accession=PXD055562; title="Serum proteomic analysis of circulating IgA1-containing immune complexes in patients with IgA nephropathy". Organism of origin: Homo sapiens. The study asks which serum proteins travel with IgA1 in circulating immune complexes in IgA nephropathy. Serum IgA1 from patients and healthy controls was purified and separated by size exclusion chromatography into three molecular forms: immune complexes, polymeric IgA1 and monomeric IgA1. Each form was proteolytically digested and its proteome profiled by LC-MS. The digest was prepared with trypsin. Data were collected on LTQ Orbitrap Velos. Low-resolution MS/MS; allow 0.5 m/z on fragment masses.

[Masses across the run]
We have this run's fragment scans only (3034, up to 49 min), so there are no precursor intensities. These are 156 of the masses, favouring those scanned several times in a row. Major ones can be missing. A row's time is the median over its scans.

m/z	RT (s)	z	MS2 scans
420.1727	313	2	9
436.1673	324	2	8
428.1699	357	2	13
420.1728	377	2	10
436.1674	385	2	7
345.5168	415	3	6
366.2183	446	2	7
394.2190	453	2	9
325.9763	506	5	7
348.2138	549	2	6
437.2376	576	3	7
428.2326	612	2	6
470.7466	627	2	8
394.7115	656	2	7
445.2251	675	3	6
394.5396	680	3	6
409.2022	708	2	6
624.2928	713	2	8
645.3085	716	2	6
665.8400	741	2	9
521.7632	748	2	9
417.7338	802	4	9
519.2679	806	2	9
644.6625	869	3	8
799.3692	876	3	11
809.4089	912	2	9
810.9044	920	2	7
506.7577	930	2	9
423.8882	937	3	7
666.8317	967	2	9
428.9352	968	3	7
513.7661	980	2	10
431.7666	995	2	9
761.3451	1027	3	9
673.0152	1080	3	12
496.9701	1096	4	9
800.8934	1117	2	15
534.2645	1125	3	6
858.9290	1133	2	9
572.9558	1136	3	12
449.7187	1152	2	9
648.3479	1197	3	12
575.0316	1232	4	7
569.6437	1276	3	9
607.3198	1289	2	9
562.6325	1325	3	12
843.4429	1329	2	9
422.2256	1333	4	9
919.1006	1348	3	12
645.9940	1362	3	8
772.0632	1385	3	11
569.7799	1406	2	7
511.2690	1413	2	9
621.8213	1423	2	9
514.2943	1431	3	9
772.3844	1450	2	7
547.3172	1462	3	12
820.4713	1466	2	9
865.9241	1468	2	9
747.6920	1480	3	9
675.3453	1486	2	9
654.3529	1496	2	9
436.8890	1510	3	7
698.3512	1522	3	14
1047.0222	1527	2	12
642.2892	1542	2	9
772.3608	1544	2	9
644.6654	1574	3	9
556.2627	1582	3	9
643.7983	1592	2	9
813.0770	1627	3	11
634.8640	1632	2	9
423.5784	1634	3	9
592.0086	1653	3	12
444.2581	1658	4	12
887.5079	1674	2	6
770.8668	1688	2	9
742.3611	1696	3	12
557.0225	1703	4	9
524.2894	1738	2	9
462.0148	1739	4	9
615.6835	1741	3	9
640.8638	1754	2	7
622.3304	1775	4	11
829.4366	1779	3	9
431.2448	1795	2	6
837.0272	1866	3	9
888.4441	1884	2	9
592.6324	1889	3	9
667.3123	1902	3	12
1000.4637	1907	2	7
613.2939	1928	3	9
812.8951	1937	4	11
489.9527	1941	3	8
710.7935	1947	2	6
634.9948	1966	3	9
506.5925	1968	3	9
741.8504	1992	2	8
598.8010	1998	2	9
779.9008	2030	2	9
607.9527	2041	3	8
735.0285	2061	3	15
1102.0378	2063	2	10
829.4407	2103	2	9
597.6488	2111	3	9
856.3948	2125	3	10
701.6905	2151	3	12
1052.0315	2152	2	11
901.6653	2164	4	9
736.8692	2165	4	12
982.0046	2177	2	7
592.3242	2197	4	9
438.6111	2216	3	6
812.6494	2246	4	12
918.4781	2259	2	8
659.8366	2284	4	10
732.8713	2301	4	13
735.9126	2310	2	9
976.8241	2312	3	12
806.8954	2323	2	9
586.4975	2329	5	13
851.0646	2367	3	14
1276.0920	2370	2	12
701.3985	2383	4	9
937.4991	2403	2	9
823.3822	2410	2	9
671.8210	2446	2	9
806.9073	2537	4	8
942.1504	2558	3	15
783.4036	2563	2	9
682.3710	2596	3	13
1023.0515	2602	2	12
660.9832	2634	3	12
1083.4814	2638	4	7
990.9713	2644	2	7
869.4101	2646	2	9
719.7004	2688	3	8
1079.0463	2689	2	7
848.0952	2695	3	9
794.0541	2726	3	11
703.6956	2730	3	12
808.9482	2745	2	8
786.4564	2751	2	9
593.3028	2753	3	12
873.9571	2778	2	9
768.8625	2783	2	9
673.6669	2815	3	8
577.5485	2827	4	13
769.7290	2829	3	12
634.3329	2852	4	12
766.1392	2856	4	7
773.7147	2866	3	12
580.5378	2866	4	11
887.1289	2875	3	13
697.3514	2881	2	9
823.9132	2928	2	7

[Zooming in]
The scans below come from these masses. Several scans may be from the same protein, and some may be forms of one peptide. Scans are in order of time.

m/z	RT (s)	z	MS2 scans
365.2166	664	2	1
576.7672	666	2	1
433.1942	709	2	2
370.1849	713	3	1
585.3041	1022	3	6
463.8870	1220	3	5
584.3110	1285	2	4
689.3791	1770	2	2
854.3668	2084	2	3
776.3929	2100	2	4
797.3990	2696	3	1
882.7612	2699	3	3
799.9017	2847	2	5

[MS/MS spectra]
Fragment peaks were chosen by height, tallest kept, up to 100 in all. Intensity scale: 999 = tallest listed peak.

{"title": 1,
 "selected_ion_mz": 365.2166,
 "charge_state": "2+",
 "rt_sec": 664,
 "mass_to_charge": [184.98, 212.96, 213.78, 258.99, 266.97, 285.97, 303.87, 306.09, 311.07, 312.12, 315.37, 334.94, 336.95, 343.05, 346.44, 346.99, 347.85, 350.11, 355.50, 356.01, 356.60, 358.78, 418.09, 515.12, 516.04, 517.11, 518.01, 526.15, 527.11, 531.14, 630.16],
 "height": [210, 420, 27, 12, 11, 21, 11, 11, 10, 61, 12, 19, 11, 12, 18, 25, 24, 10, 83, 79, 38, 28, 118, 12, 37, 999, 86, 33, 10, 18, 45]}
Top hit: no reliable match

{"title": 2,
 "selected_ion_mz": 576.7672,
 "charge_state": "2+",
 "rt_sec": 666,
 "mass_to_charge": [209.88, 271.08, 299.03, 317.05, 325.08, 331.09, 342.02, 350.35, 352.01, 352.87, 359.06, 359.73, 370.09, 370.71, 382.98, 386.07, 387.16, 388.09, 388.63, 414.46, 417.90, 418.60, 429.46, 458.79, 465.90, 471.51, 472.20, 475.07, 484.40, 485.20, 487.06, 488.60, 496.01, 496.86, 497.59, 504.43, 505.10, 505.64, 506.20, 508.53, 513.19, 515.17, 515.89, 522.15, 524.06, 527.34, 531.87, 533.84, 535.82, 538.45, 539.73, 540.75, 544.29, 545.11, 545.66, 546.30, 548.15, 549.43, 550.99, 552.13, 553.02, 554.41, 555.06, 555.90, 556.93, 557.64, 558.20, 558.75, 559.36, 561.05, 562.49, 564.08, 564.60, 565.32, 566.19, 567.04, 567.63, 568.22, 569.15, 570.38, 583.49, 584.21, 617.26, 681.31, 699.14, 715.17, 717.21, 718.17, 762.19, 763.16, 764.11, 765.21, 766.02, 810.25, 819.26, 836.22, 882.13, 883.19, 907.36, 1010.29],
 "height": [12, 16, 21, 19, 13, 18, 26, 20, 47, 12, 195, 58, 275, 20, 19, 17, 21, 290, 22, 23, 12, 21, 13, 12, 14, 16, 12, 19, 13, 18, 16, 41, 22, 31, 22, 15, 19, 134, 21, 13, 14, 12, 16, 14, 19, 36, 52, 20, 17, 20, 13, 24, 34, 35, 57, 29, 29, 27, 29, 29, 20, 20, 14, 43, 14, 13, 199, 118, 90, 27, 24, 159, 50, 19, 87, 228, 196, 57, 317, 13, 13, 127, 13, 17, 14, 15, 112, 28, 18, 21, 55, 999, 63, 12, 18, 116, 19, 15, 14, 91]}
Top hit: GTSAAPVPSDNH
Reliability: near certain, 99%
From: Apolipoprotein E (APOE, P02649)
Peaks accounted for:
  299.03 b4-H2O
  370.09 b5-H2O
  388.09 b5
  418.60 y8++
  548.15 y11++
  552.13 y5-NH3
  566.19 b7-H2O
  567.63 precursor-H2O++
  569.15 y5
  584.21 b7
  765.21 y7
  766.02 y7 isotope
  836.22 y8

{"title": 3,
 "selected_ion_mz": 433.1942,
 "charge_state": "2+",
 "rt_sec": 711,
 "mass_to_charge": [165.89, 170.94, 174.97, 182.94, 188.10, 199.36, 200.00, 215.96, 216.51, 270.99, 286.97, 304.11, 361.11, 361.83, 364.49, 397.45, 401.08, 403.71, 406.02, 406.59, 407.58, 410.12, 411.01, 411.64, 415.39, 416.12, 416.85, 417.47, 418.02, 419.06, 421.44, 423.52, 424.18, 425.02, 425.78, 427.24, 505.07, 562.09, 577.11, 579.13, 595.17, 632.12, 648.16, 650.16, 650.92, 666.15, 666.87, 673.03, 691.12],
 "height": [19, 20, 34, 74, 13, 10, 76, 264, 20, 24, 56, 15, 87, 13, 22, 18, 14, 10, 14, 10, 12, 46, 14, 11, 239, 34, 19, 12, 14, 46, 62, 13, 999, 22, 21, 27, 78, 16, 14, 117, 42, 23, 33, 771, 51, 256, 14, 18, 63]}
Top hit: no peptide assigned

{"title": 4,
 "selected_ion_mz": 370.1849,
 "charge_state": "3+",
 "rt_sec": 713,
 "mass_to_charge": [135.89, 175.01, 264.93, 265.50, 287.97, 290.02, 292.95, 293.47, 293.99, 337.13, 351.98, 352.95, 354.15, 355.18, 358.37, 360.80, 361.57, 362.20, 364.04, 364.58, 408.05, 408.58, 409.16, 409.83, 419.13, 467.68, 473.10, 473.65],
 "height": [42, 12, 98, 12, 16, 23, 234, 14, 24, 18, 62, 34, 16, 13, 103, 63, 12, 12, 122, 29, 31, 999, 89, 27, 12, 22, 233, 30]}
Top hit: YELQREDR
Reliability: near certain, 99%
From: Apolipoprotein B-100 (APOB, P04114)
Peaks accounted for:
  290.02 y2
  292.95 b2
  364.04 precursor-H2O+++
  408.58 y6++
  467.68 b7++
  473.10 y7++

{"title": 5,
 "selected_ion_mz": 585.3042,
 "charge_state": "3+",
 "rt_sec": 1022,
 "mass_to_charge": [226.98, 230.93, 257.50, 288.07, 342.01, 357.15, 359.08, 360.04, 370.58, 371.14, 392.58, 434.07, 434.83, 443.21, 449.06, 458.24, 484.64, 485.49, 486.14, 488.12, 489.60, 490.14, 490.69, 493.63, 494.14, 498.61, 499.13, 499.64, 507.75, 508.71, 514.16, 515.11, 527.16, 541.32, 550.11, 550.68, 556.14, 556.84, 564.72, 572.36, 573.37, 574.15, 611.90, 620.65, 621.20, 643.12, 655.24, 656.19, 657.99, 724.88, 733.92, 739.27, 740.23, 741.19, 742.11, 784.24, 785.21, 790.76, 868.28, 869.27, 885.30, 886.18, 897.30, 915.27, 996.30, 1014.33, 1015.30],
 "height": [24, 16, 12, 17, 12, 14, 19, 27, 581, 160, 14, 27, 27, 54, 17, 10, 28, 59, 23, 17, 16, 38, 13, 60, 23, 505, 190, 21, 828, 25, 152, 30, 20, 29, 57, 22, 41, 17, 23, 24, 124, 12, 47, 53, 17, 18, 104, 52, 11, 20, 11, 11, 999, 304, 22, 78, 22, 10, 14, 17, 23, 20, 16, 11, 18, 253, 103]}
Top hit: DDTKAILEQISAHGQK
Reliability: long shot, 30%
Other possibilities: something else - likely, 70%
From: Protein FAM83H (FAM83H, Q6ZRV2), if the peptide is right
Peaks accounted for:
  371.14 y10+++ or y7++
  443.21 b4-NH3
  499.13 y9++ or b9-H2O++
  507.75 b9++
  514.16 b5-NH3
  515.11 b5-NH3 isotope
  740.23 y7 or b14++
  1014.33 b9
  1015.30 b9 isotope

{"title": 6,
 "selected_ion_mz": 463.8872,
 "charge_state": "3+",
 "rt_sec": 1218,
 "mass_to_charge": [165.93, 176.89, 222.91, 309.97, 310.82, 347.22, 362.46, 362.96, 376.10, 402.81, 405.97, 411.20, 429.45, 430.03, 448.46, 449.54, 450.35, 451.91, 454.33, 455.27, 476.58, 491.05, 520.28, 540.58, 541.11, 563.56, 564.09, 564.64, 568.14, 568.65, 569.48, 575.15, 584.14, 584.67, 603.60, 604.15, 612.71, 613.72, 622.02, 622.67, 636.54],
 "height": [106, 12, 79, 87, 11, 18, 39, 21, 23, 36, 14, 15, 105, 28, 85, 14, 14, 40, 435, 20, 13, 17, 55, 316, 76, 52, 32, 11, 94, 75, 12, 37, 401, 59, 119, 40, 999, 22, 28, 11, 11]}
Top hit: KPDVSHGEMVSGF
Reliability: toss-up, 60%
Other possibilities: something else - toss-up, 40%
From: C4b-binding protein alpha chain (C4BPA, P04003), if the peptide is right
Peaks accounted for:
  165.93 y1
  222.91 y2
  309.97 y3
  540.58 b10++
  584.14 b11++
  603.60 b12-H2O++
  612.71 b12++

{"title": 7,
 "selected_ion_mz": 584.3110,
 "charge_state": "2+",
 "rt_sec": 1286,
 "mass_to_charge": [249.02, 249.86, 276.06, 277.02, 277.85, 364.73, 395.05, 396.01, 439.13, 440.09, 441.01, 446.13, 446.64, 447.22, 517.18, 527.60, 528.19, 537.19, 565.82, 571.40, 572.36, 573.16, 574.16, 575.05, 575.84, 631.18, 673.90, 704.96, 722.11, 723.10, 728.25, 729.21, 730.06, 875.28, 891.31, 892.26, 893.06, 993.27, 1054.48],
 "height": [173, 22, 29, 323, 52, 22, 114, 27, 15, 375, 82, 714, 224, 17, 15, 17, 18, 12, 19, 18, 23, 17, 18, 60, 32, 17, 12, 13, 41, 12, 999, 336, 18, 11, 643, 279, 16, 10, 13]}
Top hit: LYYPNAGLTR
Reliability: near certain, 99%
From: Apolipoprotein(a) (LPA, P08519)
Peaks accounted for:
  249.02 a2
  276.06 y2
  277.02 b2
  364.73 y7++
  440.09 b3
  441.01 b3 isotope
  446.13 y4
  446.64 y8++
  575.05 precursor-H2O++
  722.11 b6
  723.10 b6 isotope
  728.25 y7
  729.21 y7 isotope
  891.31 y8

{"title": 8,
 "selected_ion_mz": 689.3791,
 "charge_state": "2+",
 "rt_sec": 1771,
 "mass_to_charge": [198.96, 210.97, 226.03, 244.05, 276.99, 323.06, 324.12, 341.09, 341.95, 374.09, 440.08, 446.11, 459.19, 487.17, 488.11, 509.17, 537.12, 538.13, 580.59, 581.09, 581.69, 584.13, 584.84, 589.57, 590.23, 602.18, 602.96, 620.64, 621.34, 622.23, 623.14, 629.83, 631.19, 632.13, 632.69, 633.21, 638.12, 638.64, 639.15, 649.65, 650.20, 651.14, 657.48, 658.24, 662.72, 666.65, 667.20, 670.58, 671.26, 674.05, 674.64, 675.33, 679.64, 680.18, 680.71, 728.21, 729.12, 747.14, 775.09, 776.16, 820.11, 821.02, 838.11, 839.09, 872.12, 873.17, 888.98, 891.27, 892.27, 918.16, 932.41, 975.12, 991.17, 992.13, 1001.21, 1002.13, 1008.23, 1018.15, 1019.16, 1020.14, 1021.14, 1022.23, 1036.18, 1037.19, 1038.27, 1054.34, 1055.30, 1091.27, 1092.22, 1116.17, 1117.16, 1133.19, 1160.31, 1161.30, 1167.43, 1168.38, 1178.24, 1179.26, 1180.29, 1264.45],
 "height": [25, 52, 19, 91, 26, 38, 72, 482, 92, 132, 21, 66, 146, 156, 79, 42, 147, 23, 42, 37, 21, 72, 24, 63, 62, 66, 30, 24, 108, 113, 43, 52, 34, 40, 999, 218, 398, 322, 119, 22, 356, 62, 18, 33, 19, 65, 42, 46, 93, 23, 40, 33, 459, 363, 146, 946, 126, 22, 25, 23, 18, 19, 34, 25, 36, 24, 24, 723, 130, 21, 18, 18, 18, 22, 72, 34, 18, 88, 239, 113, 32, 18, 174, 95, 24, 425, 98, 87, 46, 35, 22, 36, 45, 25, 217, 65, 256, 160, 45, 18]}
Against scan 7, this peptide measures about 210.14 Da heavier. Shared peaks include that scan's y4, y7 and y8. Shifted by that mass: scan 7's b2 to 487.17 (b4 here), b3 to 650.20 (b5 here), b6 to 932.41 (b8 here).
Top hit: IPLYYPNAGLTR
Reliability: near certain, 99%
From: Apolipoprotein(a) (LPA, P08519)
Peaks accounted for:
  210.97 b2
  324.12 b3
  446.11 y4
  459.19 a4
  487.17 b4
  584.13 y10++
  622.23 a5
  631.19 y6
  632.13 b5-H2O
  632.69 y11++
  650.20 b5
  651.14 b5 isotope
  680.18 precursor-H2O++
  728.21 y7
  729.12 y7 isotope
  891.27 y8
  892.27 y8 isotope
  932.41 b8
  1054.34 y9
  1055.30 y9 isotope
  1167.43 y10
  1168.38 y10 isotope

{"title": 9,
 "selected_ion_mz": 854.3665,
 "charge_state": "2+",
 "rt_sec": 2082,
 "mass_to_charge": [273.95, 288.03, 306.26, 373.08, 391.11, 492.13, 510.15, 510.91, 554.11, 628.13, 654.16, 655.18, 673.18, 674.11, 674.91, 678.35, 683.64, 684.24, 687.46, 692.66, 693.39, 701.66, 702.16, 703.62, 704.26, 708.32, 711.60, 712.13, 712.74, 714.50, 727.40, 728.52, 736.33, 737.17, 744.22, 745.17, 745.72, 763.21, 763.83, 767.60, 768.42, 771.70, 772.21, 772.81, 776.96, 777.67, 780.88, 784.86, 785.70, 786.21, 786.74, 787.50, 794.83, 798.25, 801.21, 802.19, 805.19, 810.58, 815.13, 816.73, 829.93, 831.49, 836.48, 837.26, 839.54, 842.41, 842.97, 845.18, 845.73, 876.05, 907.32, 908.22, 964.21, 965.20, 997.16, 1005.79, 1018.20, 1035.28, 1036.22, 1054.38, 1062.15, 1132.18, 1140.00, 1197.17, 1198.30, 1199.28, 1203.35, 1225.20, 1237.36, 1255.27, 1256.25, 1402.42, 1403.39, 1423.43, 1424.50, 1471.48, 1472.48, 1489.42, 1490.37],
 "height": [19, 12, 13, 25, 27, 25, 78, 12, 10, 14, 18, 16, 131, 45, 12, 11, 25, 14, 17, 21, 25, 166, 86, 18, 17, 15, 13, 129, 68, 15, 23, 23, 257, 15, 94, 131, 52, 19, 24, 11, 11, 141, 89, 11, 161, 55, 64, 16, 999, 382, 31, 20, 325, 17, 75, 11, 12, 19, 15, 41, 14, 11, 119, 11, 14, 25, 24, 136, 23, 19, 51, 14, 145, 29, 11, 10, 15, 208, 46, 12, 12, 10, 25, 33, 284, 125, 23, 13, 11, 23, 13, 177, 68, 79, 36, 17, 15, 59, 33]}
Top hit: HSGEENFYAYGFSVT
Reliability: near certain, 99%
From: C4b-binding protein alpha chain (C4BPA, P04003)
Peaks accounted for:
  492.13 y5-H2O
  510.15 y5
  673.18 y6
  674.11 y6 isotope
  701.66 b12++
  736.33 b13-H2O++
  744.22 y7
  745.17 b13++
  785.70 b14-H2O++
  794.83 b14++
  801.21 b7
  802.19 b7 isotope
  845.18 precursor-H2O++
  907.32 y8
  908.22 y8 isotope
  964.21 b8
  965.20 b8 isotope
  1035.28 b9
  1036.22 b9 isotope
  1198.30 b10
  1199.28 b10 isotope
  1255.27 b11
  1256.25 b11 isotope
  1402.42 b12
  1403.39 b12 isotope
  1489.42 b13
  1490.37 b13 isotope

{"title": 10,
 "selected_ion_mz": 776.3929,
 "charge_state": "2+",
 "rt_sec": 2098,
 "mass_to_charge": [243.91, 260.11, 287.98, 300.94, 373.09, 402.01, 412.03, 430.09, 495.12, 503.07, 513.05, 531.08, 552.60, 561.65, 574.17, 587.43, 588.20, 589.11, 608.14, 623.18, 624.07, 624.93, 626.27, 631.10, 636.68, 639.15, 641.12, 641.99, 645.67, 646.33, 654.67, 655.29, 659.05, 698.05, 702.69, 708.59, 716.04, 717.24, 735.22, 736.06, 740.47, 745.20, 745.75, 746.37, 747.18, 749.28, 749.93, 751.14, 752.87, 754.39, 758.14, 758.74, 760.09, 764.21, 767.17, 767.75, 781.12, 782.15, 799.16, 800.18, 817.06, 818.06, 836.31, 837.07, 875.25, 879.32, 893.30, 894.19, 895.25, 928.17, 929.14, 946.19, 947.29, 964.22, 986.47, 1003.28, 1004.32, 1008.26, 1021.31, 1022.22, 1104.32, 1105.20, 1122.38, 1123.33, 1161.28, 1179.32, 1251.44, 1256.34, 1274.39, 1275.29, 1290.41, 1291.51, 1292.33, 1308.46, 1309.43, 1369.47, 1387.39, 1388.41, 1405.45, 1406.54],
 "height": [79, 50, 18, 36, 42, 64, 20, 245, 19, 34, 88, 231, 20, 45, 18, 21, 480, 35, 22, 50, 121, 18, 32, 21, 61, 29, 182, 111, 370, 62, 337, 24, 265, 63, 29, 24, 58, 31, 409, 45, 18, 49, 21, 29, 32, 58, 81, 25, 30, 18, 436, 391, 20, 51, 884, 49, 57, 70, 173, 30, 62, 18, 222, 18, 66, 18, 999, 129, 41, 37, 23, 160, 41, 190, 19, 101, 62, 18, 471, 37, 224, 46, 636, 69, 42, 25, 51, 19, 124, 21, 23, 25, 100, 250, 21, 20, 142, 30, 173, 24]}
Top hit: GWGETQGTFGTGLLK
Reliability: near certain, 99%
From: Apolipoprotein(a) (LPA, P08519)
Peaks accounted for:
  243.91 b2
  260.11 y2
  300.94 b3
  373.09 y3
  402.01 a4
  430.09 y4
  503.07 a5
  513.05 b5-H2O
  531.08 b5 or y5
  588.20 y6
  589.11 y6 isotope
  626.27 y12++
  631.10 a6
  641.12 b6-H2O
  645.67 y13-H2O++
  654.67 y13++
  659.05 b6
  698.05 b7-H2O
  716.04 b7
  735.22 y7
  736.06 y7 isotope
  767.17 precursor-H2O++
  799.16 b8-H2O
  817.06 b8
  818.06 b8 isotope
  836.31 y8
  875.25 y9-H2O
  893.30 y9
  894.19 y9 isotope
  946.19 b9-H2O
  964.22 b9
  1003.28 b10-H2O or y10-H2O
  1021.31 y10
  1022.22 y10 isotope
  1104.32 b11-H2O
  1122.38 y11
  1123.33 y11 isotope
  1161.28 b12-H2O
  1179.32 b12
  1251.44 y12
  1274.39 b13-H2O
  1290.41 y13-H2O
  1291.51 y13-NH3
  1292.33 b13
  1308.46 y13
  1309.43 y13 isotope
  1387.39 b14-H2O
  1405.45 b14
  1406.54 b14 isotope

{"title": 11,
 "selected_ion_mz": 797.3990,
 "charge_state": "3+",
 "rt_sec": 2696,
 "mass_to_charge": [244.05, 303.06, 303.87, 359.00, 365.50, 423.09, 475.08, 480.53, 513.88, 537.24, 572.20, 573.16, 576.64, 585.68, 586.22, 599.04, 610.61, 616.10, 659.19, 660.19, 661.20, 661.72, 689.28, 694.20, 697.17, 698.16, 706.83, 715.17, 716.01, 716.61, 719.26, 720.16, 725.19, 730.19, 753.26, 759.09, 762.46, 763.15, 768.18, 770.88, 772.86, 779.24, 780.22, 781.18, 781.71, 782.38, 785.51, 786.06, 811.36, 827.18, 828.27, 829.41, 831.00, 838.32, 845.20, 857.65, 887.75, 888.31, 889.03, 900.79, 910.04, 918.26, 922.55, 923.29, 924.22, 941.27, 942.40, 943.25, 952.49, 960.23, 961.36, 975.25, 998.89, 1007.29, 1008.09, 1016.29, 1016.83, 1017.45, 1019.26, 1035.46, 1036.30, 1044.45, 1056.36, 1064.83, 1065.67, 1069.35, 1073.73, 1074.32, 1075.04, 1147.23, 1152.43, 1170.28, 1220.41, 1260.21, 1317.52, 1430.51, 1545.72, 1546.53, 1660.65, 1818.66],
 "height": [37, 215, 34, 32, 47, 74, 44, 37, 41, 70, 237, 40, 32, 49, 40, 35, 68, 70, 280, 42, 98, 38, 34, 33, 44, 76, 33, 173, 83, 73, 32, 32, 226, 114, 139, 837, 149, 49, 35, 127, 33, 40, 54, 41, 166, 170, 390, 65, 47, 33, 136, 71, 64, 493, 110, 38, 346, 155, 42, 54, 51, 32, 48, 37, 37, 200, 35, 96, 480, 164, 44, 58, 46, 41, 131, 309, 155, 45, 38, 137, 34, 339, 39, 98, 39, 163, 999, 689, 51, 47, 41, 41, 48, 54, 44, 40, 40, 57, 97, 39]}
Top hit: DKDQEVLLQTFLDDASPGDKR
Reliability: near certain, 99%
From: Apolipoprotein B-100 (APOB, P04114)
Peaks accounted for:
  303.06 y2
  359.00 b3
  365.50 y7++
  423.09 y8++
  475.08 y4
  480.53 y9++
  537.24 y10++
  572.20 y5
  573.16 y5 isotope
  585.68 b10++
  599.04 b5-NH3
  610.61 y11++
  616.10 b5
  659.19 y6
  660.19 y6 isotope
  661.20 y12++
  697.17 b6-H2O
  698.16 b6-NH3
  715.17 b6
  725.19 y13++
  730.19 y7
  753.26 y20-H2O+++ or y20-NH3+++
  759.09 y20+++
  782.38 y14++
  827.18 y8-H2O
  828.27 b7
  829.41 b7 isotope
  831.00 b14++
  838.32 y15++
  845.20 y8
  887.75 y16++
  910.04 b16++
  923.29 b8-H2O
  941.27 b8
  942.40 b8 isotope
  943.25 y9-NH3
  952.49 y17++
  960.23 y9
  961.36 y9 isotope
  1016.29 y18++
  1035.46 b19-H2O++
  1044.45 b19++
  1056.36 y10-NH3
  1064.83 y19-H2O++
  1069.35 b9
  1073.73 y19++
  1152.43 b10-H2O
  1220.41 y11
  1317.52 b11
  1430.51 b12
  1545.72 b13
  1660.65 b14
  1818.66 b16

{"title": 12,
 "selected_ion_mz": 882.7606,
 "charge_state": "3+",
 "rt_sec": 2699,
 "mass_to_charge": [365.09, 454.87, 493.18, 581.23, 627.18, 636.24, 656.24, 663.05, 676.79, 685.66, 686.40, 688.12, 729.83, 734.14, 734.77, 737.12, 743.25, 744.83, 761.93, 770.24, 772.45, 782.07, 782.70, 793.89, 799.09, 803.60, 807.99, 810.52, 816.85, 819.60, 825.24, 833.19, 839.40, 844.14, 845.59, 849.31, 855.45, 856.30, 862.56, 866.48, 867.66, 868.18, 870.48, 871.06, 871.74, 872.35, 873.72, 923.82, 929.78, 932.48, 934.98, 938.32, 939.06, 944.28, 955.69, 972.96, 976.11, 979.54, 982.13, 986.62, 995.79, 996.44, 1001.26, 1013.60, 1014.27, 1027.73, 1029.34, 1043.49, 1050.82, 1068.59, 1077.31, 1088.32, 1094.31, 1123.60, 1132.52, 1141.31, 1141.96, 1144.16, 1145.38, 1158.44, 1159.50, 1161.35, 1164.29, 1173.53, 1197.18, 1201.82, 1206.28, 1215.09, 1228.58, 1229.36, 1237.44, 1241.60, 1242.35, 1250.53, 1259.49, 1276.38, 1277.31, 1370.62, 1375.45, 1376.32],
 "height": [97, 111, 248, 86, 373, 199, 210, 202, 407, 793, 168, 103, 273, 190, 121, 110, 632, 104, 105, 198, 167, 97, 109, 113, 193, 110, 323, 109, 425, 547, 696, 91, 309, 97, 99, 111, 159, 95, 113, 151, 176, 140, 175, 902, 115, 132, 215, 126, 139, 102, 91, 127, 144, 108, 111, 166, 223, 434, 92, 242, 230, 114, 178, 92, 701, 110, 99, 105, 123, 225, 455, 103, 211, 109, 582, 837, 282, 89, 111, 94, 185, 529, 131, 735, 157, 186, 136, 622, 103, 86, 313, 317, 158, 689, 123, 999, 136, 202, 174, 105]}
Top hit: TAQGTSELRVDLVDFEDNYQFAK
Reliability: near certain, 99%
From: Ficolin-2 (FCN2, Q15485)
Peaks accounted for:
  365.09 y3
  493.18 y4
  636.24 b12++
  656.24 y5
  676.79 b13-H2O++
  685.66 b13++
  688.12 y11++
  743.25 b14++
  744.83 y12++
  770.24 y6
  807.99 b15-H2O++
  816.85 b15++
  825.24 y21+++
  929.78 y15++ or b17-H2O++
  939.06 b17++
  944.28 b9
  986.62 y16++
  995.79 b18++
  1014.27 y8
  1043.49 b10
  1050.82 y17++
  1077.31 b19++
  1094.31 y18++
  1132.52 b20-H2O++
  1141.31 b20++
  1158.44 b11
  1161.35 y9
  1173.53 y20++
  1215.09 b21++
  1237.44 y21++
  1241.60 b22-H2O++
  1250.53 b22++
  1276.38 y10
  1277.31 y10 isotope
  1370.62 b13
  1375.45 y11
  1376.32 y11 isotope

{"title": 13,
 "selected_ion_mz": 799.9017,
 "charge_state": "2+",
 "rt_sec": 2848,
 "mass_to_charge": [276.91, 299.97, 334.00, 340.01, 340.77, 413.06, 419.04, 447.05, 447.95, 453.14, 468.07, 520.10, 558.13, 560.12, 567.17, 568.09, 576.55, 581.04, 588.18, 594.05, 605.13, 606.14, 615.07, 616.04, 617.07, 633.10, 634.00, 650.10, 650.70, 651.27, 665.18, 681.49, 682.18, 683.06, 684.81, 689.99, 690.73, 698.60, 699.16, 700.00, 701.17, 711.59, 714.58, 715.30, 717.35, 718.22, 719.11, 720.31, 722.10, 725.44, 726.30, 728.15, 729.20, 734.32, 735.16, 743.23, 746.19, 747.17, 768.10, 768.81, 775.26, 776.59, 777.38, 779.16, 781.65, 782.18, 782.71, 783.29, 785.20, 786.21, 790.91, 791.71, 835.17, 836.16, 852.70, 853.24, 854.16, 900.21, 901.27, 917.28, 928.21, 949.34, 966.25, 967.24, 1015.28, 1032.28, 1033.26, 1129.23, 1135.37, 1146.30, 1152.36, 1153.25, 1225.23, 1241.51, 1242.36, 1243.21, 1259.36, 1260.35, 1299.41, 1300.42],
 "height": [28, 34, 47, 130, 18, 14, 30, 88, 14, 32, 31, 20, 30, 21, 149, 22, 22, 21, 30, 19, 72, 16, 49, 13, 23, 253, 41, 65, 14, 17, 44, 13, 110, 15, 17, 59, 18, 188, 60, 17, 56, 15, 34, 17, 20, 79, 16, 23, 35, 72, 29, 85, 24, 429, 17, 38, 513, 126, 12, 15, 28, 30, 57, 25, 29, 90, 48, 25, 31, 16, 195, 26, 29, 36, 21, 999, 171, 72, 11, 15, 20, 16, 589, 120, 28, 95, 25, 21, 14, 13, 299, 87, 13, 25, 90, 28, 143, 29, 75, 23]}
Top hit: LGEFWLGNDNIHAL
Reliability: near certain, 99%
From: Ficolin-2 (FCN2, Q15485) (or a close relative)
Peaks accounted for:
  299.97 b3
  340.01 y3
  419.04 a4
  447.05 b4
  447.95 b4 isotope
  453.14 y4
  567.17 y5
  568.09 y5 isotope
  605.13 a5
  615.07 b5-H2O
  616.04 b5-H2O isotope
  633.10 b5
  634.00 b5 isotope
  650.10 y11++
  665.18 y6-NH3
  682.18 y6
  683.06 y6 isotope
  698.60 b12++
  718.22 a6
  728.15 b6-H2O
  734.32 b13++ or y13-H2O++
  743.23 y13++
  746.19 b6
  747.17 b6 isotope
  775.26 a7
  779.16 y7-NH3
  785.20 b7-H2O
  786.21 b7-H2O isotope
  790.91 precursor-H2O++
  835.17 y8-H2O
  836.16 y8-NH3
  853.24 y8
  854.16 y8 isotope
  900.21 b8-NH3
  901.27 b8-NH3 isotope
  917.28 b8
  966.25 y9
  967.24 y9 isotope
  1015.28 b9-NH3
  1032.28 b9
  1033.26 b9 isotope
  1129.23 b10-NH3
  1146.30 b10
  1152.36 y10
  1153.25 y10 isotope
  1241.51 b11-H2O
  1242.36 b11-NH3
  1243.21 b11-NH3 isotope
  1259.36 b11
  1260.35 b11 isotope
  1299.41 y11
  1300.42 y11 isotope

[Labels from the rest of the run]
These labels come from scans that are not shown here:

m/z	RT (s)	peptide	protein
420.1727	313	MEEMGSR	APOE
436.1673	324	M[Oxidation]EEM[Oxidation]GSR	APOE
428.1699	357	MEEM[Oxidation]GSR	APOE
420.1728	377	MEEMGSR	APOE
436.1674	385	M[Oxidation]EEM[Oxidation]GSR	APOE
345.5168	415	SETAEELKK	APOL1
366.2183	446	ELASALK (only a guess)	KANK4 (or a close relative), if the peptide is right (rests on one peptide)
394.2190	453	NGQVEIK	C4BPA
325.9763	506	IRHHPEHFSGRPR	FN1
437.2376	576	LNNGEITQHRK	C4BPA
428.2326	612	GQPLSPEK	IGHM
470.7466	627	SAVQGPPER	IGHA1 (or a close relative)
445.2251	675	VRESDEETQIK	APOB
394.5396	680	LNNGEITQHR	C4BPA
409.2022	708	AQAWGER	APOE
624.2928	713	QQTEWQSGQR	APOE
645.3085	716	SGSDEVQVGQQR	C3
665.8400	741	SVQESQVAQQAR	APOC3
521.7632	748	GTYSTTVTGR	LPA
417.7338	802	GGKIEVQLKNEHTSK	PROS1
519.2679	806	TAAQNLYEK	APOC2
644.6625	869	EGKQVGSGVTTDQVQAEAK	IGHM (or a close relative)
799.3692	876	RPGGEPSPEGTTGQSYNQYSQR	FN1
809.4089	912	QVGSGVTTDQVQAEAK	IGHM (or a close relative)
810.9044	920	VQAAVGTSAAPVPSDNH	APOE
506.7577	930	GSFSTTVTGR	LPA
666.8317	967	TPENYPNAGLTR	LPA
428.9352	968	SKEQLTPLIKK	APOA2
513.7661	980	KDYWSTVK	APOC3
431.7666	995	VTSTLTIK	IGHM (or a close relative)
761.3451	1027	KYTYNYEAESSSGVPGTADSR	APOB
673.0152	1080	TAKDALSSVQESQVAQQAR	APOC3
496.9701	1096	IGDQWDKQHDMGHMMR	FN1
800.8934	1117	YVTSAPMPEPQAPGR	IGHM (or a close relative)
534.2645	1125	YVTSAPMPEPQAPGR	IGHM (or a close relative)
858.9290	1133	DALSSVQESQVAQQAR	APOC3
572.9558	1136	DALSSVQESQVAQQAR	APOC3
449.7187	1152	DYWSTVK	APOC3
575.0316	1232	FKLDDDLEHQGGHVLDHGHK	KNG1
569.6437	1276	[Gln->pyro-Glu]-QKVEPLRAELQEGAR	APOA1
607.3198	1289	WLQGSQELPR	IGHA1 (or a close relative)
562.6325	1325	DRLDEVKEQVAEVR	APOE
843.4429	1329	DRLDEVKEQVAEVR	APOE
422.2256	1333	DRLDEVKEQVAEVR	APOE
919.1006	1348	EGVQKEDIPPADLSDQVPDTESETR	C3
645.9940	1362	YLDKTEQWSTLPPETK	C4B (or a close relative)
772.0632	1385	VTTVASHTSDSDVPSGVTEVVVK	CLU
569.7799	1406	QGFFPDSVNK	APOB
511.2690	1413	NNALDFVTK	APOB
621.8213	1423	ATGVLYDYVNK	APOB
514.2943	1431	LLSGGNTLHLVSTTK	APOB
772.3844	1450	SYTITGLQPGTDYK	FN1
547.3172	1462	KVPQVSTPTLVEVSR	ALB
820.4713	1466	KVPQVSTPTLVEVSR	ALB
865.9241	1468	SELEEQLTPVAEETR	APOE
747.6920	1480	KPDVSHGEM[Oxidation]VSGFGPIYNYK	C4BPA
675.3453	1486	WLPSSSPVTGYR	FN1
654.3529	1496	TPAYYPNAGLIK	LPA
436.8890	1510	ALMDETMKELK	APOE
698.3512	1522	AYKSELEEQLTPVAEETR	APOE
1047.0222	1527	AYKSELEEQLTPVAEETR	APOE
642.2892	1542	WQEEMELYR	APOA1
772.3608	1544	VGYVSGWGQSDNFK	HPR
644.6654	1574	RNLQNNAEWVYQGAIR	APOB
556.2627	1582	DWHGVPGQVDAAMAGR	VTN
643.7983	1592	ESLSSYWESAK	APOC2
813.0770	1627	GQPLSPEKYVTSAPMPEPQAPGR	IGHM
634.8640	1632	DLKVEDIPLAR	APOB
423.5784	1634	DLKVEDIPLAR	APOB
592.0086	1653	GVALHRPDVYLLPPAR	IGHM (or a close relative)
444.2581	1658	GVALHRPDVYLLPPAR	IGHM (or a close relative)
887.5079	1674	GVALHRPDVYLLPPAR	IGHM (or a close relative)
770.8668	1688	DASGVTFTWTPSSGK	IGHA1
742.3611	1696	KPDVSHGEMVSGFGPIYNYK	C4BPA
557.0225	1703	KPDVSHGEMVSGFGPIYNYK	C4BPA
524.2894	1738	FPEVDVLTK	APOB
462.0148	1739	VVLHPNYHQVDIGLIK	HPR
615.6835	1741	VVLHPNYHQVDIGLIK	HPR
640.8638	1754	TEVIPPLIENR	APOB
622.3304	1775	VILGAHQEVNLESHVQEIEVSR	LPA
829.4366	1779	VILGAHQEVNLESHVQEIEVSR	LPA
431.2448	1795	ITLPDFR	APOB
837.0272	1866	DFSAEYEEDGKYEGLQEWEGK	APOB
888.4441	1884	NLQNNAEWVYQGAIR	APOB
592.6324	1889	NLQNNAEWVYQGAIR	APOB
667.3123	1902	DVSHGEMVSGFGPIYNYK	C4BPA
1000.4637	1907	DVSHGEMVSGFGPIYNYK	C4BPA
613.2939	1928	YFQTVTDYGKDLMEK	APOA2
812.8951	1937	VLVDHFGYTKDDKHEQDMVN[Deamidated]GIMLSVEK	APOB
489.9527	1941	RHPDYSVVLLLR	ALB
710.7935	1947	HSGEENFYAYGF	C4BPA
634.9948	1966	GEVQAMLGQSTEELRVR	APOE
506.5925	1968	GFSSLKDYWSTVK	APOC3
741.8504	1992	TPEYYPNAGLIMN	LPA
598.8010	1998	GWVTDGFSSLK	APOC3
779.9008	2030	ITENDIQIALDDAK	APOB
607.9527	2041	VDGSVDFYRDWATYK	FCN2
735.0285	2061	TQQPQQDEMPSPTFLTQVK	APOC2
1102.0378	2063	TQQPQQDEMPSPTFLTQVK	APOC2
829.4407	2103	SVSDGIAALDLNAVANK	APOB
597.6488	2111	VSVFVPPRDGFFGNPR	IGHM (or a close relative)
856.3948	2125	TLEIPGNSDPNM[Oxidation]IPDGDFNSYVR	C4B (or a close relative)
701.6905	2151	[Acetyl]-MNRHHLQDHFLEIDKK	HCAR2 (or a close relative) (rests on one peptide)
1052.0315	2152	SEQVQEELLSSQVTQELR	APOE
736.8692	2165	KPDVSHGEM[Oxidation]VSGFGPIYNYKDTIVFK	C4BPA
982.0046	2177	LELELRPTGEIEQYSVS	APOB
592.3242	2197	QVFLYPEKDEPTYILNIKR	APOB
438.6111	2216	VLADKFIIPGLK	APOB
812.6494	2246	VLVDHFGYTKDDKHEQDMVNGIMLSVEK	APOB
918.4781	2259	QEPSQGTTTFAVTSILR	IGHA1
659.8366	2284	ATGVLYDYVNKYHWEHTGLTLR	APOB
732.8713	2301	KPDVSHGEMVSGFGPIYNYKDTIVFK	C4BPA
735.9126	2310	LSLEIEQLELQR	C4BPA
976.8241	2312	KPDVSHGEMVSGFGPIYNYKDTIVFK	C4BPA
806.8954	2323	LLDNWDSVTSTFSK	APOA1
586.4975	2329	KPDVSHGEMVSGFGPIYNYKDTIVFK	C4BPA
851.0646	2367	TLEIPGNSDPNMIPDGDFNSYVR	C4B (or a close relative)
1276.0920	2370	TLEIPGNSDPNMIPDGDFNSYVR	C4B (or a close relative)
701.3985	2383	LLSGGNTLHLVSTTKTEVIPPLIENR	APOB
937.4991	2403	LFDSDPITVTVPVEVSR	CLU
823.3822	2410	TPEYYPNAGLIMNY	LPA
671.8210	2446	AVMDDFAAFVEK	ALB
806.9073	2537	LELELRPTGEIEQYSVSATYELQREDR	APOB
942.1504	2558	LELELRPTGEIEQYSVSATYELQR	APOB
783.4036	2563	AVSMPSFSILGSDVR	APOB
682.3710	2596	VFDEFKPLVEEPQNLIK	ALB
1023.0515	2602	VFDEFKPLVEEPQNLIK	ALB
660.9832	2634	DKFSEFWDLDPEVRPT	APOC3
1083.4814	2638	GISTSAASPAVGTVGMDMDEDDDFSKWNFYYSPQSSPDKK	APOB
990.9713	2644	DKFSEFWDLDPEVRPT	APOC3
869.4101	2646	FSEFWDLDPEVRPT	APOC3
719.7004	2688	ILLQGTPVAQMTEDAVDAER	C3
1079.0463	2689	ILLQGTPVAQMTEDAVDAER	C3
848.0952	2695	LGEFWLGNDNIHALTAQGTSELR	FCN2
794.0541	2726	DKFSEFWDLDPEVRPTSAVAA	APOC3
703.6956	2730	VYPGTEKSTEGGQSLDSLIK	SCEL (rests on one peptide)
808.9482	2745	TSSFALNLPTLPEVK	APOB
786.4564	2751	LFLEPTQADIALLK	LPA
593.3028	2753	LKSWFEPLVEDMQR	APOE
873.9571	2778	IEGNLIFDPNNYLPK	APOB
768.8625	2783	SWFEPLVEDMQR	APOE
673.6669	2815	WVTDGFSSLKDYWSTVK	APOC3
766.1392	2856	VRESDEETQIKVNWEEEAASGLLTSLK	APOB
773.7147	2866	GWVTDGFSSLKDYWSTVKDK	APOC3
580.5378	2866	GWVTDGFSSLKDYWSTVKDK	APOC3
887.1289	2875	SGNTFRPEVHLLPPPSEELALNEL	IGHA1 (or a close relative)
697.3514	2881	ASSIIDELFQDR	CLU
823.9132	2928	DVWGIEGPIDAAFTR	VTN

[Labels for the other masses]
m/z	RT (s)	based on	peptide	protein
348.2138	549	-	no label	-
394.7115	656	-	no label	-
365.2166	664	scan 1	no label	-
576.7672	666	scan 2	GTSAAPVPSDNH	APOE
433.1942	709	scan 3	no label	-
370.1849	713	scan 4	YELQREDR	APOB
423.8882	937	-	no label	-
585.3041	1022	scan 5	DDTKAILEQISAHGQK (only a guess)	FAM83H, if the peptide is right
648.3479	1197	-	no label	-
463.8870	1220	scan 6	KPDVSHGEMVSGF (uncertain)	C4BPA, if the peptide is right
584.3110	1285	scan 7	LYYPNAGLTR	LPA
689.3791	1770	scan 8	IPLYYPNAGLTR	LPA
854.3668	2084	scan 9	HSGEENFYAYGFSVT	C4BPA
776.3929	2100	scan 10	GWGETQGTFGTGLLK	LPA
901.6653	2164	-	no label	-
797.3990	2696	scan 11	DKDQEVLLQTFLDDASPGDKR	APOB
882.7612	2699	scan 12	TAQGTSELRVDLVDFEDNYQFAK	FCN2
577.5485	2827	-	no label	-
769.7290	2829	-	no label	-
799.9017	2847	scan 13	LGEFWLGNDNIHAL	FCN2 (or a close relative)
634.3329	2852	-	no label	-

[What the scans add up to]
- Scans 4 and 11: 2 peptides of Apolipoprotein B-100 (APOB, P04114). These scans cover residues 538-558 and 1020-1027 of its 4563 residues.
- Scans 7, 8 and 10: 3 peptides of Apolipoprotein(a) (LPA, P08519). These scans cover residues 1423-1434 and 1942-1956 of its 2040 residues.
- Scans 12 and 13: 2 peptides of Ficolin-2 (FCN2, Q15485). These scans cover residues 170-206 of its 313 residues. 1 of the peptides could also come from a close relative.